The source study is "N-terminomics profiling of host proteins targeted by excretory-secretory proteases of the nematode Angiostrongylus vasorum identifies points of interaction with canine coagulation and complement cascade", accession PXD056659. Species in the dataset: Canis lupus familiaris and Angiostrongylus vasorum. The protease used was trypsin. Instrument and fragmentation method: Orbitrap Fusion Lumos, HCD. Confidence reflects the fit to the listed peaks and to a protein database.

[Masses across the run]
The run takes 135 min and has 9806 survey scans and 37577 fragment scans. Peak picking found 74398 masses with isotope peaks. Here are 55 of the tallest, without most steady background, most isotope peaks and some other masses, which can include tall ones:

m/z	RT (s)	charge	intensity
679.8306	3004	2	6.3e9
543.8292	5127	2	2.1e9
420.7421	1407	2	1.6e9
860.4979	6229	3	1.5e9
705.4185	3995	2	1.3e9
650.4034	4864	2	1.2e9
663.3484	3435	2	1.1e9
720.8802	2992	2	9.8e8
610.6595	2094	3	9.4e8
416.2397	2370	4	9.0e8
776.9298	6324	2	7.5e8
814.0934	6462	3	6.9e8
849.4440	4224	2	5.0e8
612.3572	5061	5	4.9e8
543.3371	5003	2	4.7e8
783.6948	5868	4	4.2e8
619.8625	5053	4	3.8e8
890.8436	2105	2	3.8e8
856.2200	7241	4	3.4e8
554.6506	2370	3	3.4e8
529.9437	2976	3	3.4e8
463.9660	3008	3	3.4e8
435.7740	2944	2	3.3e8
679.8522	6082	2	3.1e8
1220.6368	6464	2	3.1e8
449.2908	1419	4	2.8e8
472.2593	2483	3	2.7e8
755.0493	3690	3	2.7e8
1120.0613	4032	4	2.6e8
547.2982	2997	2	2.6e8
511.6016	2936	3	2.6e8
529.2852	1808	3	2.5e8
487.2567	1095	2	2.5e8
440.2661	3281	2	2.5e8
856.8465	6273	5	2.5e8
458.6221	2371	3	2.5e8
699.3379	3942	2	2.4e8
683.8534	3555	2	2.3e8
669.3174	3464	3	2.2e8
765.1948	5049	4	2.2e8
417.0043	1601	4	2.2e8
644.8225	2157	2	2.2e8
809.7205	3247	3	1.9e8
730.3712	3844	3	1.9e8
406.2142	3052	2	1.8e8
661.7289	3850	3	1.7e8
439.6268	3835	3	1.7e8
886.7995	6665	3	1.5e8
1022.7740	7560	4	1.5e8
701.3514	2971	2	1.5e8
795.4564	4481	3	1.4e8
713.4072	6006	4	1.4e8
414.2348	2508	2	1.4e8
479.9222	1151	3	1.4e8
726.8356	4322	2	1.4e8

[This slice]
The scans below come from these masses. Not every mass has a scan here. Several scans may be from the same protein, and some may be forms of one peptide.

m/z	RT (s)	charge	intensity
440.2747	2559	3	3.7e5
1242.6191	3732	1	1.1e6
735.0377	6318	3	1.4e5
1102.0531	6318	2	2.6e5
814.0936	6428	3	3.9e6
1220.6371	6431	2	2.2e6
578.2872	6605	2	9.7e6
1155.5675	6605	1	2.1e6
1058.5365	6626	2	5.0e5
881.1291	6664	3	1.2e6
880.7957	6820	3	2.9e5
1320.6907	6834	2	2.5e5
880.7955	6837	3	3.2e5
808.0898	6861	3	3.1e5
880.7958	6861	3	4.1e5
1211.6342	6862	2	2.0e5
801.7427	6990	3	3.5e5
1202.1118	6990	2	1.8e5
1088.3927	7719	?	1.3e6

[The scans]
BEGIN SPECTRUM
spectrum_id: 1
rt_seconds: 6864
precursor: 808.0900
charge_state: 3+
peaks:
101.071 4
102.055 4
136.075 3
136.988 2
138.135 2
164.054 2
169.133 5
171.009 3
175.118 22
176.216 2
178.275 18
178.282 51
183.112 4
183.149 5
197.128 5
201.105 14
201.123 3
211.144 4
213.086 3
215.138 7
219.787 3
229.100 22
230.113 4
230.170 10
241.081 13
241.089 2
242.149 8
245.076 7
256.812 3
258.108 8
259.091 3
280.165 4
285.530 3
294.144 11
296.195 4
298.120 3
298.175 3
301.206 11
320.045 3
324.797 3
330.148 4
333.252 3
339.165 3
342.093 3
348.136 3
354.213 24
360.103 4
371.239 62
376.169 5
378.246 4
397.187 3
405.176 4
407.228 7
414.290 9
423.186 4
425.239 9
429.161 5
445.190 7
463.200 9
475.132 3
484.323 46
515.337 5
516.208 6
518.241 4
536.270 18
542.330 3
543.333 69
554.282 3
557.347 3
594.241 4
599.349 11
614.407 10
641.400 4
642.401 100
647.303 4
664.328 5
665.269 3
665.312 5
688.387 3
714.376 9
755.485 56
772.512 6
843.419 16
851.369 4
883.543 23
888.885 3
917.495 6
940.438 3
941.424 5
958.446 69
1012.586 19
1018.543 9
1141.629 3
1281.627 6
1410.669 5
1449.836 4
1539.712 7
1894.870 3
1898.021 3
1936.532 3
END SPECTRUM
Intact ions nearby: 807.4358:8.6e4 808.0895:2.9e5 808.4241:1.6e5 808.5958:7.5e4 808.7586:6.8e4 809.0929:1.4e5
Peptide call: (tmt)-ALEVLQEED(-h2o)LIDEDDIPVR [85%]
Matched peaks:
175.118,y1
371.239,y3
484.323,y4
599.349,y5
714.376,y6
843.419,y7
958.446,y8
536.270,y9^2
1281.627,y11
1410.669,y12
1539.712,y13
301.206,b1
414.290,b2
543.333,b3
642.401,b4
755.485,b5
883.543,b6
1012.586,b7
1141.629,b8
354.213,y3-17
940.438,y8-18
941.424,y8-17
515.337,a3
614.407,a4
169.133,internal PV-28
183.149,internal IP-28
197.128,internal PV
211.144,internal IP
230.113,internal QE-28
241.081,internal EE-18
242.149,internal LQ
245.076,internal DE
258.108,internal QE
259.091,internal EE
342.093,internal DED-18
360.103,internal DED
425.239,internal DIPV
475.132,internal DEDD
101.071,Imm-Q
102.055,Imm-E
230.170,tag ion

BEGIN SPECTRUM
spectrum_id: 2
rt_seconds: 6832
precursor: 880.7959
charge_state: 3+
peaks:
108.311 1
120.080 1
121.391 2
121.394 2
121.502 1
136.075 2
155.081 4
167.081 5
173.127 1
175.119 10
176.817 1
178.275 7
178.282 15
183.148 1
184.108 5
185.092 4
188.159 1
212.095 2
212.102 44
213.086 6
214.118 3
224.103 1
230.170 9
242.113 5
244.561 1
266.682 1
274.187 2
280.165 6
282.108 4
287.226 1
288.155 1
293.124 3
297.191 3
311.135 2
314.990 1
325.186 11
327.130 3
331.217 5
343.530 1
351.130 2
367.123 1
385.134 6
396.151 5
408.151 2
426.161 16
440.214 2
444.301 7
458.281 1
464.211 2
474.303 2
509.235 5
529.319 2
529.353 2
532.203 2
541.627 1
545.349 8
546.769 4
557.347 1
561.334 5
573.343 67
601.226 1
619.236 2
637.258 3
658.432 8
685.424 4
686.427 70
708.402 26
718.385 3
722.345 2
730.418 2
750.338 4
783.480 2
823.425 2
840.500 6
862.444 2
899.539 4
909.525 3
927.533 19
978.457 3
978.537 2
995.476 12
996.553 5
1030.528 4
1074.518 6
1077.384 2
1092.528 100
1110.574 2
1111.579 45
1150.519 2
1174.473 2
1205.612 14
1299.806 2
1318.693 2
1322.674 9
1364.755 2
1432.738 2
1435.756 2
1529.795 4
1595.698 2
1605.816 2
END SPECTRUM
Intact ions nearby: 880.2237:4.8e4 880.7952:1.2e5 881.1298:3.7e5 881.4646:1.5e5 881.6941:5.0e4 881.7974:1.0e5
Peptide call: (tmt)-TLEIPGSS(-h2o)DPNIIPDGDFSSLVR [85%]
Matched peaks:
175.119,y1
274.187,y2
474.303,y4
561.334,y5
708.402,y6
823.425,y7
995.476,y9
1092.528,y10
546.769,y10^2
1205.612,y11
1318.693,y12
1432.738,y13
1529.795,y14
331.217,b1
444.301,b2
573.343,b3
686.427,b4
783.480,b5
840.500,b6
927.533,b7
996.553,b8
1111.579,b9
1322.674,b11
1435.756,b12
862.444,y8-18
978.457,y9-17
1074.518,y10-18
909.525,b7-18
978.537,b8-18
545.349,a3
658.432,a4
899.539,a7
155.081,internal PG
184.108,internal PN-28
185.092,internal DP-28
212.102,internal PN
213.086,internal DP
224.103,internal PGS-18
242.113,internal PGS
282.108,internal S(-h2o)DP
288.155,internal SSL
311.135,internal PGSS(-h2o)
325.186,internal PNI
327.130,internal DPN
385.134,internal PDGD
396.151,internal S(-h2o)DPN
426.161,internal PGSS(-h2o)D
440.214,internal DPNI
532.203,internal PDGDF
619.236,internal PDGDFS
120.080,Imm-F
230.170,tag ion

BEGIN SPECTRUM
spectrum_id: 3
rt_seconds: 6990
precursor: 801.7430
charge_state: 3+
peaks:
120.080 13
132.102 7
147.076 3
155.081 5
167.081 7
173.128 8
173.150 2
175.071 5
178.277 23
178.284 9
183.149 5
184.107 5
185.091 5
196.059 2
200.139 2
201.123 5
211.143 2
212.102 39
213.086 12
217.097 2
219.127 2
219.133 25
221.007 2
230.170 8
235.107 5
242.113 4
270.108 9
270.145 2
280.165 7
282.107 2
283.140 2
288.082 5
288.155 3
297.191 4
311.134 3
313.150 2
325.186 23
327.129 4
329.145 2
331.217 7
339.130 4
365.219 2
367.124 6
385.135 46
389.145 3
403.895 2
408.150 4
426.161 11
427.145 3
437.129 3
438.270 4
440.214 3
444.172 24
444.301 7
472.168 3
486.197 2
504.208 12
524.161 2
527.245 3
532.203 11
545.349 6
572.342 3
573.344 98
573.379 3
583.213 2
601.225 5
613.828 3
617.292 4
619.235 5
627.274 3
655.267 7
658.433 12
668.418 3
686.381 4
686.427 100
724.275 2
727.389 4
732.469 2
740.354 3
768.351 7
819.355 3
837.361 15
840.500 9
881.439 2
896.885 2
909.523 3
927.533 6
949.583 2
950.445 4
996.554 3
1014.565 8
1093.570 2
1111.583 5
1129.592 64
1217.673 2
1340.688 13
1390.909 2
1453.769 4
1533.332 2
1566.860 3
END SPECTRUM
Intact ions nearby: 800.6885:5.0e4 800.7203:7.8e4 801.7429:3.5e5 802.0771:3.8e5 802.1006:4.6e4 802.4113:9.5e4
Compared with scan 2, the neutral mass is about 237.16 Da lighter. The peaks in common include scan 2's b1, b2, b3, b4, b6 and b7.
Peptide call: (tmt)-TLEIPGSSDPNIIPDGDFSSL [99%]
Matched peaks:
132.102,y1
219.133,y2
837.361,y8
950.445,y9
331.217,b1
444.301,b2
573.344,b3
686.427,b4
840.500,b6
927.533,b7
1014.565,b8
1129.592,b9
1340.688,b11
1453.769,b12
1566.860,b13
201.123,y2-18
288.155,y3-18
819.355,y8-18
668.418,b4-18
909.523,b7-18
996.554,b8-18
1111.583,b9-18
545.349,a3
658.433,a4
147.076,internal SS-28
155.081,internal PG
175.071,internal SS
183.149,internal IP-28
184.107,internal PN-28
185.091,internal DP-28
211.143,internal IP
212.102,internal PN
213.086,internal DP
217.097,internal FS-18
235.107,internal FS
242.113,internal PGS
270.108,internal PDG
288.082,internal DGD
325.186,internal PNI
327.129,internal DPN
329.145,internal PGSS
385.135,internal PDGD
438.270,internal PNII
440.214,internal DPNI
444.172,internal PGSSD
532.203,internal PDGDF
619.235,internal PDGDFS
120.080,Imm-F
230.170,tag ion

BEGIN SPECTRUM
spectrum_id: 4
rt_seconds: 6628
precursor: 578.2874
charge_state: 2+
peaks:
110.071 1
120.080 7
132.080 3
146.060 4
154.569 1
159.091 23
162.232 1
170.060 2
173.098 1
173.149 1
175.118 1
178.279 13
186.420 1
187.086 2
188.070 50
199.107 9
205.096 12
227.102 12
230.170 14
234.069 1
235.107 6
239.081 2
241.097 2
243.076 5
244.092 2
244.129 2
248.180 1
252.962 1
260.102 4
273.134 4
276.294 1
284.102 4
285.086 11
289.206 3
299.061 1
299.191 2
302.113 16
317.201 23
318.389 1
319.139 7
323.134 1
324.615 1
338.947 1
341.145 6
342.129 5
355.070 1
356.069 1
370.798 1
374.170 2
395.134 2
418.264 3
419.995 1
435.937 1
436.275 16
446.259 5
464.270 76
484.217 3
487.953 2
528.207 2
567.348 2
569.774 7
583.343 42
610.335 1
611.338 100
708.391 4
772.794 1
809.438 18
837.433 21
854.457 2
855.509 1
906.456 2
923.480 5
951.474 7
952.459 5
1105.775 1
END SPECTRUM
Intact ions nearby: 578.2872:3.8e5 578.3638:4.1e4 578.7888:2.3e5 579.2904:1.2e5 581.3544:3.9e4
Peptide call: (tmt)-SFFPENW [99%]
Matched peaks:
205.096,y1
319.139,y2
317.201,b1
464.270,b2
611.338,b3
708.391,b4
837.433,b5
951.474,b6
187.086,y1-18
302.113,y2-17
528.207,y4-17
446.259,b2-18
289.206,a1
436.275,a2
583.343,a3
809.438,a5
923.480,a6
569.774,p-17^2
199.107,internal PE-28
227.102,internal PE
244.092,internal EN
323.134,internal PEN-18
341.145,internal PEN
374.170,internal FPE
120.080,Imm-F
159.091,Imm-W
230.170,tag ion

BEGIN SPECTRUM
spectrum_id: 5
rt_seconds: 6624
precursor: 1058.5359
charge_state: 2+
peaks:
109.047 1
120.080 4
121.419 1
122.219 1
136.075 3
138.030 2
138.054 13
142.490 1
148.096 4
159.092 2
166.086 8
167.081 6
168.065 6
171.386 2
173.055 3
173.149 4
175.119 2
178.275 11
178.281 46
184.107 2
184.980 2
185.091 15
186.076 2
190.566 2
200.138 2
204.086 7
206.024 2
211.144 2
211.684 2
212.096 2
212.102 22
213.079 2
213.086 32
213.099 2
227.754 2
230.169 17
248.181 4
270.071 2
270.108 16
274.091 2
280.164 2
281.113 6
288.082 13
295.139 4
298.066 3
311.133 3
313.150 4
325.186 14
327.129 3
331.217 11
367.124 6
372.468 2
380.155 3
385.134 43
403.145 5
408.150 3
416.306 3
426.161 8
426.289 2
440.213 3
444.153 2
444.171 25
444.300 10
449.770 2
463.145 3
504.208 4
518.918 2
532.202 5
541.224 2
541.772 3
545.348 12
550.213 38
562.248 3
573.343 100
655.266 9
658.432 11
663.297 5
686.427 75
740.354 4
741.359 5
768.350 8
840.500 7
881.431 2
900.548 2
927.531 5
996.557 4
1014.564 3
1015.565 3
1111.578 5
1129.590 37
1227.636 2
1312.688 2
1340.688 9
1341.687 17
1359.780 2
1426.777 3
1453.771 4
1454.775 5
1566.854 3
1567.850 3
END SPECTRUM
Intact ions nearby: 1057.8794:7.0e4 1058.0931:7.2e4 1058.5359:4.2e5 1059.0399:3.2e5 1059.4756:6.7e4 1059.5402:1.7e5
Compared with scan 3, the neutral mass is about 287.15 Da lighter. The peaks in common include that scan's b4, b6, b7, b8, b9, b11, b12 and b13. Moved by the same mass: scan 3's y8 to 550.213 (y5 here), y9 to 663.297 (y6 here).
Peptide call: (tmt)-TLEIPGSSDPNIIPDGDF [99%]
Matched peaks:
166.086,y1
281.113,y2
550.213,y5
663.297,y6
331.217,b1
444.300,b2
573.343,b3
686.427,b4
840.500,b6
927.531,b7
1014.564,b8
1129.590,b9
1340.688,b11
1453.771,b12
1566.854,b13
532.202,y5-18
426.289,b2-18
996.557,b8-18
1111.578,b9-18
416.306,a2
545.348,a3
658.432,a4
1312.688,a11
173.055,internal DG
184.107,internal PN-28
185.091,internal DP-28
211.144,internal IP
212.102,internal PN
213.086,internal DP
270.108,internal PDG
288.082,internal DGD
325.186,internal PNI
327.129,internal DPN
385.134,internal PDGD
440.213,internal DPNI
444.171,internal PGSSD
541.224,internal PGSSDP
120.080,Imm-F
230.169,tag ion
1015.565,b8 13C
1454.775,b12 13C
1567.850,b13 13C

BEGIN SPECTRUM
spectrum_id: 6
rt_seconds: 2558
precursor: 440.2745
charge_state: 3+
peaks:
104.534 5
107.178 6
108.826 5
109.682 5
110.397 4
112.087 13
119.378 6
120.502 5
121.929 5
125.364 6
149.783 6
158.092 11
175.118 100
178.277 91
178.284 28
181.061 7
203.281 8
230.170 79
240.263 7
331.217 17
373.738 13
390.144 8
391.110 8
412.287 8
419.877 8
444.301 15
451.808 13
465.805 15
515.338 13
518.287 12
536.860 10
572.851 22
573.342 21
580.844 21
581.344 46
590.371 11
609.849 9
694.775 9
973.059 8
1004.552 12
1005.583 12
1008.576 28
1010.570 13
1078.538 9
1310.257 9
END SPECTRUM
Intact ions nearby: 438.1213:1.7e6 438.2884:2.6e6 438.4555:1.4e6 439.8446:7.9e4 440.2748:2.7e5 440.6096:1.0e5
Peptide call: (tmt)-TLEK(tmt)VDR [99%]
Matched peaks:
175.118,y1
373.738,y4^2
331.217,b1
444.301,b2
573.342,b3
465.805,b4^2
515.338,b5^2
572.851,b6^2
158.092,y1-17
112.087,Imm-R-17
230.170,tag ion

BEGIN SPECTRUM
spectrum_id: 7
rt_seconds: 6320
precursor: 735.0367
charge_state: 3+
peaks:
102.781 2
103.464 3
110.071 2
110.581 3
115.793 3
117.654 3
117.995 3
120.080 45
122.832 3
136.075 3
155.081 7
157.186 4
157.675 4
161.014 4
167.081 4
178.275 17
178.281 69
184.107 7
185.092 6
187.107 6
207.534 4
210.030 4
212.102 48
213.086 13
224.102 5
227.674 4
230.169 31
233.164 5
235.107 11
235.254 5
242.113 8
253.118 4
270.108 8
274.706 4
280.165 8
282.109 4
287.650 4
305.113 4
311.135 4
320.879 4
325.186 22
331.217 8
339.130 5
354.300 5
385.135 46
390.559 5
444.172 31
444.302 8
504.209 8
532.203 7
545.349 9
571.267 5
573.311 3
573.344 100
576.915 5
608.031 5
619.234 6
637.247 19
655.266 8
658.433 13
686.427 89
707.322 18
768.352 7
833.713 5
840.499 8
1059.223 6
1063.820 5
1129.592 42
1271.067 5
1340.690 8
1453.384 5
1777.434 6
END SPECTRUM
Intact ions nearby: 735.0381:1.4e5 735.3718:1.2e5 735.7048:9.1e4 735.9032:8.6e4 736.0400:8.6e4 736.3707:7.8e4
Against scan 5, this peptide measures about 87.03 Da heavier. Shared peaks include that scan's b1, b2, b3, b4, b6, b9 and b11. Moved by the same mass: scan 5's y1 to 253.118 (y2 here), y5 to 637.247 (y6 here).
Peptide call: (tmt)-TLEIPGSSDPNIIPDGDFS [99%]
Matched peaks:
253.118,y2
637.247,y6
331.217,b1
444.302,b2
573.344,b3
686.427,b4
840.499,b6
1129.592,b9
1340.690,b11
235.107,y2-18
619.234,y6-18
545.349,a3
658.433,a4
224.102,internal PGS-18
242.113,internal PGS
270.108,internal PDG
325.186,internal PNI
385.135,internal PDGD
444.172,internal PGSSD
532.203,internal PDGDF
120.080,Imm-F
230.169,tag ion

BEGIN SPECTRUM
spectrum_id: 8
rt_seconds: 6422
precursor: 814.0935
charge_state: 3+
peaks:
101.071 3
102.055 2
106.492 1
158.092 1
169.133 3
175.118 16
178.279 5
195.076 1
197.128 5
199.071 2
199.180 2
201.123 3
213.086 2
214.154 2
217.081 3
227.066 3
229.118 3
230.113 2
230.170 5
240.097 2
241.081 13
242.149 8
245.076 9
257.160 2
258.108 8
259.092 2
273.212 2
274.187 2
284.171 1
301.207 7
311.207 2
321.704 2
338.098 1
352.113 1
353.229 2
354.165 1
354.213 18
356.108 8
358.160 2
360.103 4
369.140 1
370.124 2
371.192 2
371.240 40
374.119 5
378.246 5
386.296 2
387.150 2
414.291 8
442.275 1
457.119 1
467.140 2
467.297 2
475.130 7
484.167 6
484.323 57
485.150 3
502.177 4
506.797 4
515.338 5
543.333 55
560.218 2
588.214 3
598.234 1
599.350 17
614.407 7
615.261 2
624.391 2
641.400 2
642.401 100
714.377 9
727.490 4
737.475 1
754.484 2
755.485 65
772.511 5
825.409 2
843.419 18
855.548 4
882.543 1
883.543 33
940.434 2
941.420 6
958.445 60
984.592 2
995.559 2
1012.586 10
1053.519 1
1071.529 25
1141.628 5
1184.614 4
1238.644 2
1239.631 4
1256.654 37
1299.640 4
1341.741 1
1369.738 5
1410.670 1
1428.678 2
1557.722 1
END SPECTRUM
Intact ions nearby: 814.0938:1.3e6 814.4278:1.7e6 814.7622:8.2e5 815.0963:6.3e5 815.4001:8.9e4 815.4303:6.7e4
Compared with scan 1, this peptide measures about 18.01 Da heavier. The peaks in common include scan 1's b8, y1, y3, y4, y5, y6, y7 and y8. Moved by the same mass: that scan's y11 to 1299.640, y12 to 1428.678, y13 to 1557.722.
Peptide call: (tmt)-ALEVLQEEDLIDEDDIPVR [99%]
Matched peaks:
175.118,y1
274.187,y2
371.240,y3
484.323,y4
599.350,y5
714.377,y6
843.419,y7
958.445,y8
1071.529,y9
1184.614,y10
1299.640,y11
1428.678,y12
1557.722,y13
301.207,b1
414.291,b2
543.333,b3
642.401,b4
755.485,b5
883.543,b6
1012.586,b7
1141.628,b8
1256.654,b9
1369.738,b10
158.092,y1-17
257.160,y2-17
353.229,y3-18
354.213,y3-17
467.297,y4-17
825.409,y7-18
940.434,y8-18
941.420,y8-17
1053.519,y9-18
1410.670,y12-18
624.391,b4-18
737.475,b5-18
995.559,b7-17
1238.644,b9-18
1239.631,b9-17
273.212,a1
386.296,a2
515.338,a3
614.407,a4
727.490,a5
855.548,a6
984.592,a7
1341.741,a10
169.133,internal PV-28
197.128,internal PV
201.123,internal EV-28
214.154,internal LQ-28
217.081,internal ED-28
227.066,internal ED-18
229.118,internal EV
230.113,internal QE-28
240.097,internal QE-18
241.081,internal EE-18
242.149,internal LQ
245.076,internal ED
258.108,internal QE
259.092,internal EE
356.108,internal EED-18
358.160,internal EDL
360.103,internal DED
369.140,internal QEE-18
371.192,internal LQE
374.119,internal EED
387.150,internal QEE
475.130,internal DEDD
502.177,internal QEED
101.071,Imm-Q
102.055,Imm-E
230.170,tag ion

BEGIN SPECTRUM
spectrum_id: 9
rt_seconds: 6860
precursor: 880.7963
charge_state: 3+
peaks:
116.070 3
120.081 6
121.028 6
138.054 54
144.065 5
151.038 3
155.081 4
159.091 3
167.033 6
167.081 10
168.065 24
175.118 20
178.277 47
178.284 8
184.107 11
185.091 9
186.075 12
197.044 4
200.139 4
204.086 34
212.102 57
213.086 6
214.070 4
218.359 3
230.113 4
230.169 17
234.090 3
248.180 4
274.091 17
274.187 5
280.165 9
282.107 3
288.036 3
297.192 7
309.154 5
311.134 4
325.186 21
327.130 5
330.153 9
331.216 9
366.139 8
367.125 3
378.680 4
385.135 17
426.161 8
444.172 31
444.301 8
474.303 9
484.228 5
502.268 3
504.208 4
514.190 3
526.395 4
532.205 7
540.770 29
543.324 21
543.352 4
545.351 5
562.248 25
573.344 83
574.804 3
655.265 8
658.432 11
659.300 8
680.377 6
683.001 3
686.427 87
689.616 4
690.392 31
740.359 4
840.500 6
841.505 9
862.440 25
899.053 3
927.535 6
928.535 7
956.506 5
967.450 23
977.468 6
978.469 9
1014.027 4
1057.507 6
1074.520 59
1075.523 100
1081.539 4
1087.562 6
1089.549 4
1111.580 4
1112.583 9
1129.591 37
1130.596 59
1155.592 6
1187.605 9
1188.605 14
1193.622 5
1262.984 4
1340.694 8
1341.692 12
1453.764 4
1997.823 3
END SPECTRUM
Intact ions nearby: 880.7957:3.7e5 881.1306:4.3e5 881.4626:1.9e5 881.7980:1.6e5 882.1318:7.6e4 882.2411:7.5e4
The same precursor as scan 2 and at about the same time. A modification may sit on another residue here, which would move the fragments between the two sites. Recurring here: scan 2's b2, b3, b4, b6, b7, y1, y2 and y4.
Peptide call: (tmt)-TLEIPGSSDPNIIPDGDFS(-h2o)SLVR [85%]
Matched peaks:
175.118,y1
274.187,y2
474.303,y4
543.324,y5
690.392,y6
862.440,y8
977.468,y9
1074.520,y10
1187.605,y11
1155.592,y22^2
331.216,b1
444.301,b2
573.344,b3
686.427,b4
840.500,b6
927.535,b7
1129.591,b9
1340.694,b11
1453.764,b12
1111.580,b9-18
545.351,a3
658.432,a4
325.186,internal PNI
327.130,internal DPN
385.135,internal PDGD
444.172,internal PGSSD
532.205,internal PDGDF
120.081,Imm-F
230.169,tag ion
1341.692,b11 13C

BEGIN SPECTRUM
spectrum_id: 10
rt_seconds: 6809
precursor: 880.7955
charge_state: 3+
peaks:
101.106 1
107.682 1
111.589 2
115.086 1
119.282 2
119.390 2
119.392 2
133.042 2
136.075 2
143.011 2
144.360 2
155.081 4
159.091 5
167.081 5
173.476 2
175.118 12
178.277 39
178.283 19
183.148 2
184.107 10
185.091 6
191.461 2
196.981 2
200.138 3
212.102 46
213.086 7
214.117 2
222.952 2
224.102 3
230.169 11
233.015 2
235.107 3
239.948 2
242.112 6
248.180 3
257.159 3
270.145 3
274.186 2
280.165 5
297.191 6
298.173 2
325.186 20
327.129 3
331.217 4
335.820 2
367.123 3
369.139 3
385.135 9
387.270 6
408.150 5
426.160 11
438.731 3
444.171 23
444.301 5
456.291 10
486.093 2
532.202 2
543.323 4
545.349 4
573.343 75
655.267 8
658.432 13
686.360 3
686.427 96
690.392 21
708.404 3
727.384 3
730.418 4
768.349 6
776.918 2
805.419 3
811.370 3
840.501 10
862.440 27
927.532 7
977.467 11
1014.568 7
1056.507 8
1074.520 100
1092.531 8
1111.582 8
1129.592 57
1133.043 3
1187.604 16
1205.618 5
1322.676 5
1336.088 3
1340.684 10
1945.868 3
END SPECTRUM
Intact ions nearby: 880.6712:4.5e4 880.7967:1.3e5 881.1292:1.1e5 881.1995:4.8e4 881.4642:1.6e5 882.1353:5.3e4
Peptide call: not identified

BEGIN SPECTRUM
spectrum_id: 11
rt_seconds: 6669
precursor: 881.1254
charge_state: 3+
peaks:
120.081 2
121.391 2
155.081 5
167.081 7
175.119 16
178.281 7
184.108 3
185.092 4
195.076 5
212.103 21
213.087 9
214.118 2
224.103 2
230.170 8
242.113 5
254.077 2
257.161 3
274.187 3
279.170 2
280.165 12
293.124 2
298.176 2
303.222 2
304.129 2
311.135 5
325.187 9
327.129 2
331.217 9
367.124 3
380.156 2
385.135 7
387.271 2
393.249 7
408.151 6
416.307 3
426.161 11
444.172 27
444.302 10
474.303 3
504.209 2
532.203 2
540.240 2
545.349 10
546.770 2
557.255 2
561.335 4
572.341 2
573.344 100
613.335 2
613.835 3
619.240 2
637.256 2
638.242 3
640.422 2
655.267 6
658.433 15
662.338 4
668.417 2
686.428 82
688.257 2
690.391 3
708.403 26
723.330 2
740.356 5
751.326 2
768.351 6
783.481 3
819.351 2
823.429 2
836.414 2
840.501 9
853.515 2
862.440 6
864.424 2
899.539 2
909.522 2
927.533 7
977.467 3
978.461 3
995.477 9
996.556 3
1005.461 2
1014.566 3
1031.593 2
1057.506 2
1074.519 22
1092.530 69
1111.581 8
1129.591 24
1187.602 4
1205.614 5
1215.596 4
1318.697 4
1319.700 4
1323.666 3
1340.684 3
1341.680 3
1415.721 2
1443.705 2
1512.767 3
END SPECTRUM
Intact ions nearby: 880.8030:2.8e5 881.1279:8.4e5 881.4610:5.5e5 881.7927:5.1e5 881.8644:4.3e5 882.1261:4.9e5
Relative to scan 9, the neutral mass is about 0.99 Da heavier. Shared peaks include scan 9's b3, b4, b6, b7, b9, y1, y2 and y4.
Peptide call: (tmt)-TLEIPGSSDPN(-nh3)IIPDGDFSSLVR [75%]
Matched peaks:
175.119,y1
274.187,y2
387.271,y3
474.303,y4
561.335,y5
708.403,y6
823.429,y7
995.477,y9
1092.530,y10
546.770,y10^2
1205.614,y11
1318.697,y12
1415.721,y13
1512.767,y14
978.461,y19^2
331.217,b1
444.302,b2
573.344,b3
686.428,b4
783.481,b5
840.501,b6
927.533,b7
1014.566,b8
1129.591,b9
1323.666,b11
257.161,y2-17
690.391,y6-18
862.440,y8-18
977.467,y9-18
1074.519,y10-18
1187.602,y11-18
668.417,b4-18
909.522,b7-18
996.556,b8-18
1111.581,b9-18
303.222,a1
416.307,a2
545.349,a3
658.433,a4
899.539,a7
155.081,internal PG
167.081,internal PN(-nh3)-28
185.092,internal DP-28
195.076,internal PN(-nh3)
213.087,internal DP
224.103,internal PGS-18
242.113,internal PGS
385.135,internal PDGD
444.172,internal PGSSD
532.203,internal PDGDF
619.240,internal PDGDFS
120.081,Imm-F
230.170,tag ion
1319.700,y12 13C

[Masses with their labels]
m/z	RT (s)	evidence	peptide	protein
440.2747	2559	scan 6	(tmt)-TLEK(tmt)VDR	C4a anaphylatoxin (A0A8P0PB17)
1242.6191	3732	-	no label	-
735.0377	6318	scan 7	(tmt)-TLEIPGSSDPNIIPDGDFS	C4a anaphylatoxin (A0A8P0PB17)
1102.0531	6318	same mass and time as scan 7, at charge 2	(tmt)-TLEIPGSSDPNIIPDGDFS	C4a anaphylatoxin (A0A8P0PB17)
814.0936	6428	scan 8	(tmt)-ALEVLQEEDLIDEDDIPVR	C4a anaphylatoxin (A0A8P0PB17)
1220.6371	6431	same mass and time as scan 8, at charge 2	(tmt)-ALEVLQEEDLIDEDDIPVR	C4a anaphylatoxin (A0A8P0PB17)
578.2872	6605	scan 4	(tmt)-SFFPENW	C4a anaphylatoxin (A0A8P0PB17)
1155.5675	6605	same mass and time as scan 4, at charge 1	(tmt)-SFFPENW	C4a anaphylatoxin (A0A8P0PB17)
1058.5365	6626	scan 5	(tmt)-TLEIPGSSDPNIIPDGDF	C4a anaphylatoxin (A0A8P0PB17)
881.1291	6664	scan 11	(tmt)-TLEIPGSSDPN(-nh3)IIPDGDFSSLVR (uncertain)	C4a anaphylatoxin (A0A8P0PB17), if the peptide is right
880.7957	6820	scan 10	no label	-
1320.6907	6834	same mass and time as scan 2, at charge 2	(tmt)-TLEIPGSS(-h2o)DPNIIPDGDFSSLVR	C4a anaphylatoxin (A0A8P0PB17)
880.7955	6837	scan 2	(tmt)-TLEIPGSS(-h2o)DPNIIPDGDFSSLVR	C4a anaphylatoxin (A0A8P0PB17)
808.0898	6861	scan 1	(tmt)-ALEVLQEED(-h2o)LIDEDDIPVR	C4a anaphylatoxin (A0A8P0PB17)
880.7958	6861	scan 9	(tmt)-TLEIPGSSDPNIIPDGDFS(-h2o)SLVR	C4a anaphylatoxin (A0A8P0PB17)
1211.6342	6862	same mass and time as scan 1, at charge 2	(tmt)-ALEVLQEED(-h2o)LIDEDDIPVR	C4a anaphylatoxin (A0A8P0PB17)
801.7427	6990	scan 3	(tmt)-TLEIPGSSDPNIIPDGDFSSL	C4a anaphylatoxin (A0A8P0PB17)
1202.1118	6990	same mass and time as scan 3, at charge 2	(tmt)-TLEIPGSSDPNIIPDGDFSSL	C4a anaphylatoxin (A0A8P0PB17)
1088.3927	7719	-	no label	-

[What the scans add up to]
- Scans 1, 2, 3, 4, 5, 6, 7, 8 and 9: 7 peptides of C4a anaphylatoxin (LOC481722, A0A8P0PB17, Canis lupus). These scans cover residues 911-936, 939-945 and 1111-1133 of its 1898 residues. Scan 11 may belong here too.